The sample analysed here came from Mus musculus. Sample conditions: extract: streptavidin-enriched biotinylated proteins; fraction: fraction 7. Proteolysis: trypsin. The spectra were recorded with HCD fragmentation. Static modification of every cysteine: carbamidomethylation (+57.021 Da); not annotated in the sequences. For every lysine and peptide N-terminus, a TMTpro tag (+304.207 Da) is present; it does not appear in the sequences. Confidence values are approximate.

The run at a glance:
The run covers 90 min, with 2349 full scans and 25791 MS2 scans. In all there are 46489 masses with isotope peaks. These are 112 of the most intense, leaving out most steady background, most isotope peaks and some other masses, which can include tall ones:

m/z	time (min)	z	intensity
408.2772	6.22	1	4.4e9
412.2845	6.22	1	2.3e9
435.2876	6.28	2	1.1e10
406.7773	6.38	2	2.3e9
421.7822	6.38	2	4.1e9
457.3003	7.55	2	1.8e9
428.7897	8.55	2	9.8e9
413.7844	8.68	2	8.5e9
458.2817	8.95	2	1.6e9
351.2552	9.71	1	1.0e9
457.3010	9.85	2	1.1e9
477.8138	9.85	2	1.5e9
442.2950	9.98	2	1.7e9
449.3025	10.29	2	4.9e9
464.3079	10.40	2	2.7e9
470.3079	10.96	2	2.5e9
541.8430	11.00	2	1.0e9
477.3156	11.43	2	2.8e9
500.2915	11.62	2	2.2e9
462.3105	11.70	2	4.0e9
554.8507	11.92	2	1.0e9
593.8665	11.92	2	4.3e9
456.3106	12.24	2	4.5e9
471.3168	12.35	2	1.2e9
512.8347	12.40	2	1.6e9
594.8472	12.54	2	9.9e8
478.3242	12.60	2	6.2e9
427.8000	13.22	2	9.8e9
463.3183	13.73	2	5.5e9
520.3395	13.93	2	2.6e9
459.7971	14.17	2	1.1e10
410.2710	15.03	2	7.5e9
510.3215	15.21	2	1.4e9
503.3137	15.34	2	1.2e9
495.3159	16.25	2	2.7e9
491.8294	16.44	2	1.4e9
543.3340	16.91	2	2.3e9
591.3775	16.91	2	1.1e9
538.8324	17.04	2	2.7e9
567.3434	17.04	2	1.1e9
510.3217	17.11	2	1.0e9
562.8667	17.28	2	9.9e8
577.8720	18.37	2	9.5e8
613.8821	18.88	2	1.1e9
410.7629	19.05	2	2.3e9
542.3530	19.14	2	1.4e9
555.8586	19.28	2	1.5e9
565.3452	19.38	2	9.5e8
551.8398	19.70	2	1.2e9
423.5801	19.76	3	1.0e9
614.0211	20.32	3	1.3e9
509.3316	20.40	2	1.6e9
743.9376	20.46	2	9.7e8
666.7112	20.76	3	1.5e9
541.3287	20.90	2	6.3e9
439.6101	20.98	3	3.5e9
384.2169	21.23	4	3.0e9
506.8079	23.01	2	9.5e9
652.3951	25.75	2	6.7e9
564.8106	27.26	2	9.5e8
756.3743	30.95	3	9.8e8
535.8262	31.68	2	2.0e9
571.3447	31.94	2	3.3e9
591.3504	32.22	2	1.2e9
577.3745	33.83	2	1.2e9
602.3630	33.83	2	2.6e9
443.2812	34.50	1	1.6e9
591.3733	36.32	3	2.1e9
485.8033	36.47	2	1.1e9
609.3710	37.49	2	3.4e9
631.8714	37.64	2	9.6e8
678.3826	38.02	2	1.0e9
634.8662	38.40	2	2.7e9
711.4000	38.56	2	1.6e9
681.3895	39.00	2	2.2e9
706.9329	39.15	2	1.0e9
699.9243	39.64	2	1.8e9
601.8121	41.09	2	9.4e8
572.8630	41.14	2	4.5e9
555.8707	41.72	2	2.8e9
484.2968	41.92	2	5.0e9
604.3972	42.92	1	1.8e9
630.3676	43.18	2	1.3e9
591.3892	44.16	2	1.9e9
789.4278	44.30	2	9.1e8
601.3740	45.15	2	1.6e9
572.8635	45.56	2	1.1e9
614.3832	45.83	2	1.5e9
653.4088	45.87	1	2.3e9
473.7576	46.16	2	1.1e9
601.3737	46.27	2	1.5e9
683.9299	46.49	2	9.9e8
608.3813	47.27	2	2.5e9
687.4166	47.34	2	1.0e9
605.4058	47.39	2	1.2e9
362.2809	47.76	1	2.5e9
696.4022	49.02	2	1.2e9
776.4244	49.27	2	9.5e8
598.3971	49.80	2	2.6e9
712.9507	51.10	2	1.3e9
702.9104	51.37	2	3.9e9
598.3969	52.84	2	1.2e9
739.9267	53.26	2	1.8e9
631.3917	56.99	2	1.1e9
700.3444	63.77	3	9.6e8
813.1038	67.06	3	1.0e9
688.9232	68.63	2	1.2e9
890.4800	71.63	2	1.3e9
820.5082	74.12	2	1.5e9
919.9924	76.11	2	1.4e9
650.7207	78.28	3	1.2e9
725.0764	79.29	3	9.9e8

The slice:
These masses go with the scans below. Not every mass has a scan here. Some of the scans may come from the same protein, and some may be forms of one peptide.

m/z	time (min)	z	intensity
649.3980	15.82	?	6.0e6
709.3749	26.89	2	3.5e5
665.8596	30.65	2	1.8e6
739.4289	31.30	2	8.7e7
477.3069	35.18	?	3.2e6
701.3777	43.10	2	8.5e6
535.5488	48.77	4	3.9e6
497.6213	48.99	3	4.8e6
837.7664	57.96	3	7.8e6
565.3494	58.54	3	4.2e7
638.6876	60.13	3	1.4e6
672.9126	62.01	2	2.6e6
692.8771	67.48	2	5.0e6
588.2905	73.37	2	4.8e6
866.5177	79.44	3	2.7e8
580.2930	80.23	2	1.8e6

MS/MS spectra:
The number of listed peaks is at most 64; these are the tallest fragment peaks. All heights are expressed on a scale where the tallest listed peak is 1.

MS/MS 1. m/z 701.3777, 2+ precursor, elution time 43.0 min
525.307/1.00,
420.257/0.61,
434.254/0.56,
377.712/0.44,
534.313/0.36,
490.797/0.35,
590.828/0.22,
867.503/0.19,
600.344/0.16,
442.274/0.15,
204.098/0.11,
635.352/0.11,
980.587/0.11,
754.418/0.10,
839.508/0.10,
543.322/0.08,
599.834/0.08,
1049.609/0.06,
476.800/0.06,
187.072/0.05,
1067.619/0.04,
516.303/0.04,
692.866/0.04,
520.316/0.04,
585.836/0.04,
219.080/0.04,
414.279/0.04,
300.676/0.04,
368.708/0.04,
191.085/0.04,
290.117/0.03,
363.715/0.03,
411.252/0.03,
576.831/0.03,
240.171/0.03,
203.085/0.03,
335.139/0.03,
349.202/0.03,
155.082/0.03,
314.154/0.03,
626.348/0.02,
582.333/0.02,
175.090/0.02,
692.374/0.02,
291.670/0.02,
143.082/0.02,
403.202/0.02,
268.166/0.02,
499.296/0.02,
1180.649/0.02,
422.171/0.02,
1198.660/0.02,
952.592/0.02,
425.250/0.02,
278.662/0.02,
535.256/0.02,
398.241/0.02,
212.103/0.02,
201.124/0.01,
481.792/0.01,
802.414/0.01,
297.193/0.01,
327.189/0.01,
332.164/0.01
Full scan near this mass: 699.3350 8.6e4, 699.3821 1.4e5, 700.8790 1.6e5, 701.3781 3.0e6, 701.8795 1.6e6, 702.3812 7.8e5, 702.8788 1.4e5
Annotation:
155.082,internal GP
175.090,internal MA-CO
187.072,y2-NH3
191.085,internal SM-CO
201.124,internal LS
203.085,internal MA
204.098,y2
212.103,internal GPG
219.080,internal SM
268.166,internal PGL
290.117,internal SMA
314.154,internal LSM-H2O
332.164,internal LSM
335.139,y3
368.708,b5-H2O²⁺
377.712,b5²⁺
403.202,internal LSMA
414.279,a1
422.171,y4
425.250,b6-H2O²⁺
434.254,b6²⁺
442.274,b1
481.792,b7-H2O²⁺
490.797,b7²⁺
525.307,b2-H2O
534.313,b8²⁺
535.256,y5
543.322,b2
582.333,b3-H2O
590.828,b9-H2O²⁺
599.834,b9²⁺
600.344,b3
626.348,b10-H2O²⁺
635.352,b10²⁺
692.374,prec-H2O²⁺
692.866,prec-NH3²⁺
754.418,b5
802.414,y8
839.508,a6
867.503,b6
952.592,a7
980.587,b7
1049.609,b8-H2O
1067.619,b8
1180.649,b9-H2O
1198.660,b9
Suggested sequence: HTGPGLLSMAN, possible; alternatively HTGPGILSMAN, possible
I/L variants: identical fragment masses.

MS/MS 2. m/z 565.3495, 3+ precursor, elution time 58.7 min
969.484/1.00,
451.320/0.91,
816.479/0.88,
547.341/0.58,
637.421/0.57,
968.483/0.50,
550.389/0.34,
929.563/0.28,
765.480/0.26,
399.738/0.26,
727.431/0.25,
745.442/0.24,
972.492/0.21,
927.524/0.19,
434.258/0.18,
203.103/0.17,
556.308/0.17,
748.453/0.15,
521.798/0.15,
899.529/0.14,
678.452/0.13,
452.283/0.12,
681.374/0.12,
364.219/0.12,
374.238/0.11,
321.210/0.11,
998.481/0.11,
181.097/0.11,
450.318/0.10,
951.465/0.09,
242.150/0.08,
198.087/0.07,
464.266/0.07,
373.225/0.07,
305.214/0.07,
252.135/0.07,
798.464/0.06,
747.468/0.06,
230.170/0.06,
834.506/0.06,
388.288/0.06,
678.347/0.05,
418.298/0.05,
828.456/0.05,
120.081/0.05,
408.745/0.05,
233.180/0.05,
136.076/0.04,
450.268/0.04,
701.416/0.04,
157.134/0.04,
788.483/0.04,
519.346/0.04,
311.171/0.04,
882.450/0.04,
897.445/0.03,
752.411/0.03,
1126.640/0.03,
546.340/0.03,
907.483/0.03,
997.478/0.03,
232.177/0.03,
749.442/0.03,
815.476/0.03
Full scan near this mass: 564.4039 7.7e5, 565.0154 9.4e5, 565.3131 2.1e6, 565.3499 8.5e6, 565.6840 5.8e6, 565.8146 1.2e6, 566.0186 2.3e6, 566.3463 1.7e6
Annotation:
242.150,internal IQ
305.214,tag ion
374.238,y4-H2O²⁺
434.258,b1
451.320,y1
519.346,a2
547.341,b2
550.389,y2
637.421,y3
727.431,b4-H2O
745.442,b4
747.468,y4-H2O
748.453,y4-NH3
765.480,y4
788.483,a5
798.464,b5-H2O
816.479,b5
929.563,b6
1126.640,b8-H2O
Suggested sequence: EIPTAIQSVK, confident

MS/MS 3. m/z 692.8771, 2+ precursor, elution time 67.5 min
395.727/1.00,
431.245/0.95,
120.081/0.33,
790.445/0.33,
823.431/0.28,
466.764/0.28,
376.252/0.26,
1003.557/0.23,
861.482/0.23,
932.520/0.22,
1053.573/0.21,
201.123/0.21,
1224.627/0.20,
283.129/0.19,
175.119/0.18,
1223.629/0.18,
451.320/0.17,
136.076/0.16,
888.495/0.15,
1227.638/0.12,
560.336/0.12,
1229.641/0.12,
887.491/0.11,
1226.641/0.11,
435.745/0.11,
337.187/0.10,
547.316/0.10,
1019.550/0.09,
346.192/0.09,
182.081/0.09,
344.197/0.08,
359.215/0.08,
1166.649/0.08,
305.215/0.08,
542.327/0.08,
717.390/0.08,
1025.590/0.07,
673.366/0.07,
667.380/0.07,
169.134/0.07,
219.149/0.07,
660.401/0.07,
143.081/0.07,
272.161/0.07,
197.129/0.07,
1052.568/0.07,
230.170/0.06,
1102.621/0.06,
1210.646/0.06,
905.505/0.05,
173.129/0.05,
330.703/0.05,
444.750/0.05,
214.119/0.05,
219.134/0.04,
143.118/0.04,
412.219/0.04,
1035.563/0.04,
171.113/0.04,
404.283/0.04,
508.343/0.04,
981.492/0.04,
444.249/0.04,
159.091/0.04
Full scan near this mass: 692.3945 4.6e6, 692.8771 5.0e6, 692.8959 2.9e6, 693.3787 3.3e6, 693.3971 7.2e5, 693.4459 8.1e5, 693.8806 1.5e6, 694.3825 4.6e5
Annotation:
136.076,imm. Y
182.081,y1
214.119,internal AAA
272.161,internal AVT
283.129,y2
305.215,tag ion
376.252,b1
542.327,b3-H2O
560.336,b3
673.366,b4-H2O
790.445,b5
861.482,b6
932.520,b7
1003.557,b8
1102.621,b9
Suggested sequence: APSMVAAAVTY, confident

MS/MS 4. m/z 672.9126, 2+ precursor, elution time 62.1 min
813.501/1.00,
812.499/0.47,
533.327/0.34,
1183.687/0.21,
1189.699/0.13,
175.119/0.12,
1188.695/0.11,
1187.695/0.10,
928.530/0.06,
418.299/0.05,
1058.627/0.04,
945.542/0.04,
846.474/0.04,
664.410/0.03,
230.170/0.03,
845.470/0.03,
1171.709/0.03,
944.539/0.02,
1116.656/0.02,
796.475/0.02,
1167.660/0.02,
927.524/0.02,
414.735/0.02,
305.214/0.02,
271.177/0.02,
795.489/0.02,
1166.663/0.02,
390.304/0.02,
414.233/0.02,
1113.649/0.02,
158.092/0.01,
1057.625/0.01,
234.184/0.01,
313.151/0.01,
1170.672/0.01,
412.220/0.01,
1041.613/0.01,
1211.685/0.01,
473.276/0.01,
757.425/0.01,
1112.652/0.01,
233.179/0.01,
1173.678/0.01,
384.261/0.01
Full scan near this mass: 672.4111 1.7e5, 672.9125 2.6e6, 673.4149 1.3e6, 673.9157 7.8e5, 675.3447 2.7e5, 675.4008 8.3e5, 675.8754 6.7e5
Annotation:
158.092,y1-NH3
175.119,y1
271.177,y2-NH3
305.214,tag ion
313.151,internal PGSA
384.261,y3-NH3
390.304,a1
412.220,internal PGSAV
418.299,b1
533.327,b2
812.499,y8
845.470,b6
927.524,y9
944.539,b7
1057.625,b8
Suggested sequence: LDPGSAVLLR, confident

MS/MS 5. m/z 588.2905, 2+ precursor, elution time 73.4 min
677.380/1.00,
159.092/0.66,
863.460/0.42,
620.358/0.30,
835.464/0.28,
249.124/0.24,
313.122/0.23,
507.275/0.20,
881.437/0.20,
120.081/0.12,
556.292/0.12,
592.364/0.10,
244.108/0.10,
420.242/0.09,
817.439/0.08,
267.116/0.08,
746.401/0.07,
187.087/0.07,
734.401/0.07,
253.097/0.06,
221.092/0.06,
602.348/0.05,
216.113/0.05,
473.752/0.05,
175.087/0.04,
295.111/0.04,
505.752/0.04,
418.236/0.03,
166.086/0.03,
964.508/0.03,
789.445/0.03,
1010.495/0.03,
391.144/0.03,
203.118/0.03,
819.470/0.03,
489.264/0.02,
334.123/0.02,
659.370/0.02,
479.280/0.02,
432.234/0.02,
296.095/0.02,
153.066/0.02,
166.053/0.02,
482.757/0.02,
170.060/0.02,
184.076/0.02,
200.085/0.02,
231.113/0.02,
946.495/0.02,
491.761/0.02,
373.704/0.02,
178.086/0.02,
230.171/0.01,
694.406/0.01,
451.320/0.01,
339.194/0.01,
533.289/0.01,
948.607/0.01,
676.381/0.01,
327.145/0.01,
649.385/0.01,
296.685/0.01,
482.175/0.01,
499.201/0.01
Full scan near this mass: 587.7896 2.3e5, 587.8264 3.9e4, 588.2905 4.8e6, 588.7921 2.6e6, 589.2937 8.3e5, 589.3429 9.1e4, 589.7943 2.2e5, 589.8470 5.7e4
Annotation:
120.081,imm. F
159.092,imm. W
166.086,y1
216.113,internal GW-CO
244.108,internal GW
249.124,y2-CH4SO
295.111,y2-H2O
313.122,y2
334.123,internal WM[+15.9949]
391.144,internal GWM[+15.9949]
420.242,b1
479.280,a2
489.264,b2-H2O
499.201,y3
507.275,b2
556.292,prec-CH4SO²⁺
592.364,a3
602.348,b3-H2O
620.358,b3
649.385,a4
659.370,b4-H2O
677.380,b4
835.464,a5
863.460,b5
946.495,b6-CH4SO
1010.495,b6
Suggested sequence: DSLGWM[+15.9949]F, possible; alternatively DSIGWM[+15.9949]F, possible
I/L variants: identical fragment masses.

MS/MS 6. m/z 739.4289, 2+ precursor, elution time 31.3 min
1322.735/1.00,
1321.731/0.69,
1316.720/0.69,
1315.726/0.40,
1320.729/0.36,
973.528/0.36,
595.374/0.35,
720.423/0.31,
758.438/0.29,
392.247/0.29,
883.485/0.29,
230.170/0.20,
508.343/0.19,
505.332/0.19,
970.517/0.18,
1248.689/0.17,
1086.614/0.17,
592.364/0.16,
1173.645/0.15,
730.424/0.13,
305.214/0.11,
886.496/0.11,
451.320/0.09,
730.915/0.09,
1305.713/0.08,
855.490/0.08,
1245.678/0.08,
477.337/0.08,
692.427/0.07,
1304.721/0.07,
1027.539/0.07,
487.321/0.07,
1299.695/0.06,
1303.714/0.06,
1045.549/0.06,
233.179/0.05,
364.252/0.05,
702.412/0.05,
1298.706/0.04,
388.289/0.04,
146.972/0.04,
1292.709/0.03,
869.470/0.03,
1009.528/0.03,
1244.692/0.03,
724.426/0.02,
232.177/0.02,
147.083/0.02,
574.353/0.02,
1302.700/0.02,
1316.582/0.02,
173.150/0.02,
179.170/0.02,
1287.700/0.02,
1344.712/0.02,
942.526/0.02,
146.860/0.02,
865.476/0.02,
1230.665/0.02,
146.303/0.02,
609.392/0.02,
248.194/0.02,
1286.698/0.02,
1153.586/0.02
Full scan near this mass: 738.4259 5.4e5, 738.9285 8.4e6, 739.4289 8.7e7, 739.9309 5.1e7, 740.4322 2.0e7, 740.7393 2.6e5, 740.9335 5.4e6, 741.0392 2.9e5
Annotation:
305.214,tag ion
364.252,a1
392.247,b1
451.320,y1
477.337,a2
487.321,b2-H2O
505.332,b2
508.343,y2
574.353,b3-H2O
592.364,b3
595.374,y3
692.427,a4
702.412,b4-H2O
720.423,b4
730.424,prec-H2O²⁺
730.915,prec-NH3²⁺
758.438,y4
855.490,a5
865.476,b5-H2O
869.470,y5-NH3
883.485,b5
886.496,y5
942.526,a6
970.517,b6
973.528,y6
1009.528,b7-H2O
1027.539,b7
1086.614,y7
Suggested sequence: SISQYSGK, confident

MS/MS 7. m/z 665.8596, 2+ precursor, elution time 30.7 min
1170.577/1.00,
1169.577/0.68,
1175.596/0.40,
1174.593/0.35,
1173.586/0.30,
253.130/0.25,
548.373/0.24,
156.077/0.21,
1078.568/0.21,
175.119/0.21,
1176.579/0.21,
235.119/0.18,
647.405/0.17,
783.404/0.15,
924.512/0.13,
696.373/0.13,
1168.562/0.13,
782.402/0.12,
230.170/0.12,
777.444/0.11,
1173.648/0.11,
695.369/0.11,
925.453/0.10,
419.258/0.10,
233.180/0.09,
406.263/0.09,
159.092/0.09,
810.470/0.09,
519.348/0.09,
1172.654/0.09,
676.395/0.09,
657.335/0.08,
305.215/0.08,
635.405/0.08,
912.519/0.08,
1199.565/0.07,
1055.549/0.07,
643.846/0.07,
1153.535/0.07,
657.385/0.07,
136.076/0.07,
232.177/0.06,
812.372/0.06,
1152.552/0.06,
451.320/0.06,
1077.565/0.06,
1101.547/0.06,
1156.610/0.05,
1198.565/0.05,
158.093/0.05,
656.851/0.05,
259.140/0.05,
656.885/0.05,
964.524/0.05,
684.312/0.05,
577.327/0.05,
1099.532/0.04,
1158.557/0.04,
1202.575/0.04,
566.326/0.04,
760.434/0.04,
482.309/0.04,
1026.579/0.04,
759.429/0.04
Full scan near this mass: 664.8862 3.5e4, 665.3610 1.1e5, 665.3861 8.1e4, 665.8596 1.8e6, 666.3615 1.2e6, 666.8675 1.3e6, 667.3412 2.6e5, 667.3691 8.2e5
Annotation:
136.076,imm. Y
158.093,y1-NH3
175.119,y1
259.140,y2-NH3
305.215,tag ion
406.263,b1
519.348,b2
647.405,b3
656.851,prec-H2O²⁺
684.312,y5
810.470,b4
812.372,y6
924.512,b5
925.453,y7
1055.549,b6
1156.610,b7
Suggested sequence: TIQYNMTR, confident

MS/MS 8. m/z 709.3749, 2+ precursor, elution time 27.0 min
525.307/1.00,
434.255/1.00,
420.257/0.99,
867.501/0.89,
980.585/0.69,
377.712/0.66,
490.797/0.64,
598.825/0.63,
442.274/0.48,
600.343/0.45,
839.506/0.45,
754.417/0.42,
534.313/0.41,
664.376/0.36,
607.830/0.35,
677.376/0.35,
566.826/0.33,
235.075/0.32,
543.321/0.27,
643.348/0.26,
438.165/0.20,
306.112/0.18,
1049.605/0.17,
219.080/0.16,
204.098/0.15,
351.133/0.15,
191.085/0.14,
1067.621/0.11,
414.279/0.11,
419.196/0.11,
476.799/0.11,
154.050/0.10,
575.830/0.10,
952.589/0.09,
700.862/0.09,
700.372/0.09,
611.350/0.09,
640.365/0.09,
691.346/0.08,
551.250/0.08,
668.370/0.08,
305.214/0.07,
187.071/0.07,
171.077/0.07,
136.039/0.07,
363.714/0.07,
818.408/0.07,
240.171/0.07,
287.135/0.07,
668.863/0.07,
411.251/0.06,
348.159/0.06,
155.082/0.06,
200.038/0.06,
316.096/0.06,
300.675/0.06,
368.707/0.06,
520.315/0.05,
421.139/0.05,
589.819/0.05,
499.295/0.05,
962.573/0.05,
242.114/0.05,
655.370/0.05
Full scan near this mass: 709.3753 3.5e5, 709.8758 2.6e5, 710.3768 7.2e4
Annotation:
155.082,internal GP
187.071,y2-NH3
191.085,internal M[+15.9949]A-CO
204.098,y2
219.080,internal M[+15.9949]A
235.075,internal SM[+15.9949]
287.135,y3-CH4SO
305.214,tag ion
306.112,internal SM[+15.9949]A
348.159,internal LSM[+15.9949]
351.133,y3
368.707,b5-H2O²⁺
377.712,b5²⁺
414.279,a1
419.196,internal LSM[+15.9949]A
421.139,y4-NH3
434.255,b6²⁺
438.165,y4
442.274,b1
490.797,b7²⁺
525.307,b2-H2O
534.313,b8²⁺
543.321,b2
551.250,y5
598.825,b9-H2O²⁺
600.343,b3
607.830,b9²⁺
643.348,b10²⁺
677.376,prec-CH4SO²⁺
700.372,prec-H2O²⁺
700.862,prec-NH3²⁺
754.417,b5
818.408,y8
839.506,a6
867.501,b6
952.589,a7
962.573,b7-H2O
980.585,b7
1049.605,b8-H2O
1067.621,b8
Suggested sequence: HTGPGLLSM[+15.9949]AN, possible; alternatively HTGPGILSM[+15.9949]AN, possible
I/L variants: identical fragment masses.

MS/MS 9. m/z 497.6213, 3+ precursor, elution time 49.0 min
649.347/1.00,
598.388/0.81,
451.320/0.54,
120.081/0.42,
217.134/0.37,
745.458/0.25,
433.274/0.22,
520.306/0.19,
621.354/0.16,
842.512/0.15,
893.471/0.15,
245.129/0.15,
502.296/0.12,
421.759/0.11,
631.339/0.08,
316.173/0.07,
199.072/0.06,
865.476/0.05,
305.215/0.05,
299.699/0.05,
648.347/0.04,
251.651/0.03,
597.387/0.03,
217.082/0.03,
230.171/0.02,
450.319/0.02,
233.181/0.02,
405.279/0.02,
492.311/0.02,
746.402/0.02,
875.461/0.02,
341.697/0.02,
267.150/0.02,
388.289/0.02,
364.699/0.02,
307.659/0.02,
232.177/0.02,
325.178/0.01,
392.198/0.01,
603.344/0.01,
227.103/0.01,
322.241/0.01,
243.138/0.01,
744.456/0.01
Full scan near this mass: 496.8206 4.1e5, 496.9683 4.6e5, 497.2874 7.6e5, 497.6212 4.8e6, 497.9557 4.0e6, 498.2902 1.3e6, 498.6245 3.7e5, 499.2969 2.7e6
Annotation:
120.081,imm. F
199.072,internal SE-H2O
217.082,internal SE
217.134,internal PF-CO
227.103,internal EP
245.129,internal PF
299.699,y2²⁺
305.215,tag ion
392.198,internal PFF
405.279,a1
421.759,y4²⁺
433.274,b1
451.320,y1
492.311,a2
502.296,b2-H2O
520.306,b2
598.388,y2
621.354,a3
631.339,b3-H2O
649.347,b3
745.458,y3
746.402,b4
842.512,y4
865.476,a5
875.461,b5-H2O
893.471,b5
Suggested sequence: QSEPFFK, confident

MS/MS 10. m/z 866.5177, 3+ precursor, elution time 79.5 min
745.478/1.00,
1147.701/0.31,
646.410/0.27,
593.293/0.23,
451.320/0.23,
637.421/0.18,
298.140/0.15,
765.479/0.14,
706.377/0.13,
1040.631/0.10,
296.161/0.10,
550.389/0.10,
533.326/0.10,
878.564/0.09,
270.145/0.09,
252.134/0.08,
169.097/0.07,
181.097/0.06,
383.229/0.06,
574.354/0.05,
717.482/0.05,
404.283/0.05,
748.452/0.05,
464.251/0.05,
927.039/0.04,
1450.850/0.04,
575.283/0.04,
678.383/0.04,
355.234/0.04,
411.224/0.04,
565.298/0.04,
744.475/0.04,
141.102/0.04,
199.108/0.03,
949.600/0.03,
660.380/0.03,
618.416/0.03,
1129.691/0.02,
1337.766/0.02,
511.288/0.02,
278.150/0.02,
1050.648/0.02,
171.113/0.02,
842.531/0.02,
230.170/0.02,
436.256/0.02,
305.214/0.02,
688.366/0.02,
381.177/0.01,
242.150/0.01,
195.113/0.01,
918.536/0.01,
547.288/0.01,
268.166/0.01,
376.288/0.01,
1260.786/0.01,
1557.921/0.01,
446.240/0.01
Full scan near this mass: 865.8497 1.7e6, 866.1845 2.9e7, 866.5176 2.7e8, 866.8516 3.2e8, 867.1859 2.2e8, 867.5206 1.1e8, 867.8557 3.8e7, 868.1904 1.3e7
Against scan 2, the neutral mass is about 903.50 Da heavier. Shared peaks include scan 2's y1, y2, y3 and y4. Shifted by that mass: scan 2's b1 to 1337.766 (b10 here), b2 to 1450.850 (b11 here).
Annotation:
141.102,internal PA-CO
169.097,internal PA
171.113,internal PT-CO
181.097,internal PT-H2O
195.113,internal PP
199.108,internal PT
242.150,internal IQ
252.134,internal TPA-H2O
270.145,internal TPA
278.150,internal PPT-H2O
296.161,internal PPT
298.140,internal PAE
305.214,tag ion
376.288,a1
383.229,internal IPTA
404.283,b1
411.224,internal PAEI
451.320,y1
464.251,internal PPTPA
511.288,internal PTAIQ
533.326,b2
550.389,y2
574.354,y8²⁺
593.293,internal PPTPAE
618.416,a3
637.421,y3
646.410,b3
717.482,a4
745.478,b4
748.452,y4-NH3
765.479,y4
842.531,b5
878.564,y5
927.039,y15²⁺
949.600,y6
1040.631,b7
1050.648,y7
1129.691,y8-H2O
1147.701,y8
1260.786,y9
1337.766,b10
1450.850,b11
1557.921,y12
Suggested sequence: VELVPPTPAEIPTAIQSVK, confident

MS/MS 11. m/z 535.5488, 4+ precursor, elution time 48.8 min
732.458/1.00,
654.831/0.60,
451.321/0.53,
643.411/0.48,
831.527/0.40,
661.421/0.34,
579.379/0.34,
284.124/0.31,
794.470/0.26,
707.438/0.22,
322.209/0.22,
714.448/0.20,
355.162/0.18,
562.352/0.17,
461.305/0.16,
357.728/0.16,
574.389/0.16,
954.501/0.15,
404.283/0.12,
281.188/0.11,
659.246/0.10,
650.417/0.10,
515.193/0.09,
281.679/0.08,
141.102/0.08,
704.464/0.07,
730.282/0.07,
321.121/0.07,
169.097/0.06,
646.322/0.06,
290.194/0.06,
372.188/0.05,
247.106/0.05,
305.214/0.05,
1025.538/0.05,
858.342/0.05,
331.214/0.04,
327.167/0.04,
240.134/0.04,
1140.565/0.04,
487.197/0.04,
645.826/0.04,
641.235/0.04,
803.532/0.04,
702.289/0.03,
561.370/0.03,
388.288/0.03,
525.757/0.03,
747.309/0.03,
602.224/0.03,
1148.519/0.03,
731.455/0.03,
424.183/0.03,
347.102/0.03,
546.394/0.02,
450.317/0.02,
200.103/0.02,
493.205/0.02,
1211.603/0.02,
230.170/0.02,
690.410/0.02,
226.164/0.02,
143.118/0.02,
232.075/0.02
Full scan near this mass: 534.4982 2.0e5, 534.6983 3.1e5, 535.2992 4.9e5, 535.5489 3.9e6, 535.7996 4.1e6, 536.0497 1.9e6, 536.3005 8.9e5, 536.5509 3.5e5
Annotation:
141.102,internal PA-CO
169.097,internal PA
200.103,internal AQ
226.164,y1²⁺
232.075,internal AC
281.679,y2-NH3²⁺
284.124,internal PAD
290.194,y2²⁺
305.214,tag ion
347.102,internal DAC
355.162,internal PADA
404.283,b1
451.321,y1
461.305,b2
515.193,internal PADAC
546.394,a3
561.370,y2-H2O
562.352,y2-NH3
574.389,b3
579.379,y2
602.224,internal PADACS
643.411,b4-H2O
645.826,y10-H2O²⁺
646.322,y10-NH3²⁺
650.417,y3
654.831,y10²⁺
661.421,b4
690.410,y4-NH3
704.464,a5
707.438,y4
714.448,b5-H2O
732.458,b5
794.470,y5
803.532,a6
831.527,b6
954.501,y6
1025.538,y7
1140.565,y8
1211.603,y9
Suggested sequence: VGLSAVPADACSGAQK, confident

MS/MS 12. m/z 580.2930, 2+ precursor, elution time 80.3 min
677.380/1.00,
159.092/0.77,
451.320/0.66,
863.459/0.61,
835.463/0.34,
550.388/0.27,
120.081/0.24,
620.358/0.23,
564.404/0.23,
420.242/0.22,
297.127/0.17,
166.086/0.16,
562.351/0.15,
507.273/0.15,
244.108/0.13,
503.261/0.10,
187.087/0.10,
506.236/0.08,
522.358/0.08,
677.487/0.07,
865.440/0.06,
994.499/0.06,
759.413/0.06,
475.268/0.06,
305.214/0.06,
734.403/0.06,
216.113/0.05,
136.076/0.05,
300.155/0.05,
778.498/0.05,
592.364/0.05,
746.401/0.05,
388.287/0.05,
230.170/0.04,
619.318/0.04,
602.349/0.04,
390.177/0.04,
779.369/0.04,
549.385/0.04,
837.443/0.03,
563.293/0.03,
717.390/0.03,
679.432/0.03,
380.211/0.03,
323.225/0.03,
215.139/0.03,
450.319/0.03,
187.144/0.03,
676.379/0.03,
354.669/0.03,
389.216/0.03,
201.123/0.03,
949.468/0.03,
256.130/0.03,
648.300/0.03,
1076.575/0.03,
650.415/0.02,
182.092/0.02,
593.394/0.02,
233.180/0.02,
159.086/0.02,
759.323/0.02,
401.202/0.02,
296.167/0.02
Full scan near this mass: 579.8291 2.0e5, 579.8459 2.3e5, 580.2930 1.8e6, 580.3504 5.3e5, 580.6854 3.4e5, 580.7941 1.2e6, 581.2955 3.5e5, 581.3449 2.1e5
Annotation:
120.081,imm. F
159.092,imm. W
166.086,y1
201.123,internal SL
216.113,internal GW-CO
244.108,internal GW
297.127,y2
305.214,tag ion
420.242,b1
507.273,b2
592.364,a3
602.349,b3-H2O
620.358,b3
677.380,b4
835.463,a5
863.459,b5
994.499,b6
Suggested sequence: DSLGWMF, possible; alternatively DSIGWMF, possible
I/L variants: identical fragment masses.

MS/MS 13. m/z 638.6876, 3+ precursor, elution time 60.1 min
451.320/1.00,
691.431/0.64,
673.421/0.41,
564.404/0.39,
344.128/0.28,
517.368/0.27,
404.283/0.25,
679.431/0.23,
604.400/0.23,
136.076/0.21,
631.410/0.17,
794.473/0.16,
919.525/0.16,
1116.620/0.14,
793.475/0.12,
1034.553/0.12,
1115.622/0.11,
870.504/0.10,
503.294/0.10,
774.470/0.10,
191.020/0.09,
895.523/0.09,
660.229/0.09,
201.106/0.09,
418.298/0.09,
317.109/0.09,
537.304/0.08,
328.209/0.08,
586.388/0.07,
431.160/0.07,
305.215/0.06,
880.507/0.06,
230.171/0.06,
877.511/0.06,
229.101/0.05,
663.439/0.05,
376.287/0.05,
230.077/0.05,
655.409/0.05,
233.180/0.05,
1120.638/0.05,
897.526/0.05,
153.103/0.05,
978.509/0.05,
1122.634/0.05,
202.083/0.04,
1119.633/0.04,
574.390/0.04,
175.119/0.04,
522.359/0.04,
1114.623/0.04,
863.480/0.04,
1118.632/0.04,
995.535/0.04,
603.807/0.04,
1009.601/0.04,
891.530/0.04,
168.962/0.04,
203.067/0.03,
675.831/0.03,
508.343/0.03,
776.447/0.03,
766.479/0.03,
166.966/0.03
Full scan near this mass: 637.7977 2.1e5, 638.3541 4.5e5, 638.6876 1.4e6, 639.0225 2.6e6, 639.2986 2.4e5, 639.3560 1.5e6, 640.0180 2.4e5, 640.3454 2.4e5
Annotation:
201.106,internal PM-CO
202.083,internal SN
203.067,internal DS
229.101,internal PM
230.077,internal ND
305.215,tag ion
317.109,internal DSN
344.128,internal PMD
376.287,a1
404.283,b1
431.160,internal SPMD
451.320,y1
517.368,b2
564.404,y2
586.388,b3-H2O
603.807,y8-NH3²⁺
604.400,b3
660.229,internal PMDSND
663.439,a4
673.421,b4-H2O
679.431,y3
691.431,b4
776.447,y4-NH3
793.475,y4
863.480,y5-NH3
880.507,y5
891.530,a6
919.525,b6
978.509,y6-NH3
995.535,y6
1034.553,b7
Suggested sequence: VLSSPMDSNDLK, confident

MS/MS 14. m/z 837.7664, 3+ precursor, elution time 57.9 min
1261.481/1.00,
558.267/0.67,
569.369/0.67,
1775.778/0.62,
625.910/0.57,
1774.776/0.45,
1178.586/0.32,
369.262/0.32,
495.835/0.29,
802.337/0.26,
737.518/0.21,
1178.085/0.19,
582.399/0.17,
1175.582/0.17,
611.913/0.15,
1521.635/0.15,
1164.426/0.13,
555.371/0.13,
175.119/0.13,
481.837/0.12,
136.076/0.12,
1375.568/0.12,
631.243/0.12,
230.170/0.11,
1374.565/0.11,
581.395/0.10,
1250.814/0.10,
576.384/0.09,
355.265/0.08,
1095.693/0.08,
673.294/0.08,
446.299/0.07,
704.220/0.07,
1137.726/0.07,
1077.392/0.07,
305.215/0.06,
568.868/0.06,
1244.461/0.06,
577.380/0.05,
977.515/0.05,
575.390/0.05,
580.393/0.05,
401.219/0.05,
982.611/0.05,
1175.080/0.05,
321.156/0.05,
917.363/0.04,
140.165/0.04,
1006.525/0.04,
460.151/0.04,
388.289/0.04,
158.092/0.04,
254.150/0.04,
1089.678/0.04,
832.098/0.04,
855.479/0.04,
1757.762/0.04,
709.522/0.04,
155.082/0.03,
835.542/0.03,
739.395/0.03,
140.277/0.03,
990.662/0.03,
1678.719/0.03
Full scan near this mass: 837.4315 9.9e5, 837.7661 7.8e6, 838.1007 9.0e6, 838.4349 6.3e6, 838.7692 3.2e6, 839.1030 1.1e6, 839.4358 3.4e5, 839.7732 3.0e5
Annotation:
136.076,imm. Y
155.082,internal PG
158.092,y1-NH3
175.119,y1
254.150,internal PGV
305.215,tag ion
321.156,y2-NH3
369.262,b1²⁺
401.219,internal PGVF
446.299,b3²⁺
460.151,internal PSCD
495.835,b4²⁺
558.267,y4
569.369,b5²⁺
625.910,b6²⁺
631.243,y10²⁺
673.294,y5
704.220,internal PSCDED
709.522,a1
737.518,b1
802.337,y6
832.098,prec-NH3³⁺
855.479,b10²⁺
917.363,y7
977.515,b12²⁺
990.662,b4
1077.392,y8
1137.726,b5
1164.426,y9
1244.461,y10-NH3
1250.814,b6
1261.481,y10
1374.565,y11
1375.568,y11+i
1521.635,y12
1757.762,y15-NH3
1774.776,y15
1775.778,y15+i
Suggested sequence: KPGVFIPSCDEDGYYR, confident

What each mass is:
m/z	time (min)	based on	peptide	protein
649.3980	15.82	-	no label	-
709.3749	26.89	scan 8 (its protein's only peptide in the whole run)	HTGPGLLSM[+15.9949]AN (I or L uncertain)	Ranbp2 (or a close relative) (rests on one peptide)
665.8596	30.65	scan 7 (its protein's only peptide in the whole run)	TIQYNMTR	Dym (rests on one peptide)
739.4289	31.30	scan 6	SISQYSGK	Spock2
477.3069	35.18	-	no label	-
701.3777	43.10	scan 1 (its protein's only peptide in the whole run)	HTGPGLLSMAN (I or L uncertain)	Ranbp2 (or a close relative) (rests on one peptide)
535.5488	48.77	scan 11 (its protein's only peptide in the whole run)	VGLSAVPADACSGAQK	Cmas (rests on one peptide)
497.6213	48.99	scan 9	QSEPFFK	G6pdx (or a close relative)
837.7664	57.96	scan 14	KPGVFIPSCDEDGYYR	Spock2
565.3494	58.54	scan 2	EIPTAIQSVK	Atp5mg
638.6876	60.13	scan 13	VLSSPMDSNDLK	Naxd
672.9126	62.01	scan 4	LDPGSAVLLR	Rims1
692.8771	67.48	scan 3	APSMVAAAVTY	Atp5mg
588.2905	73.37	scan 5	DSLGWM[+15.9949]F (I or L uncertain)	Spock2 (or a close relative)
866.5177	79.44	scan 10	VELVPPTPAEIPTAIQSVK	Atp5mg
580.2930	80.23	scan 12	DSLGWMF (I or L uncertain)	Spock2 (or a close relative)

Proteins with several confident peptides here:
- Scans 2, 3 and 10: 3 peptides of ATP synthase F(0) complex subunit g, mitochondrial (Atp5mg, Q9CPQ8). These scans cover residues 12-22 and 36-54 of its 103 residues.
- Scans 5, 6, 12 and 14: 3 peptides of Testican-2 (Spock2, Q9ER58). These scans cover residues 47-54, 247-253 and 328-343 of its 423 residues. 1 of the peptides could also come from a close relative.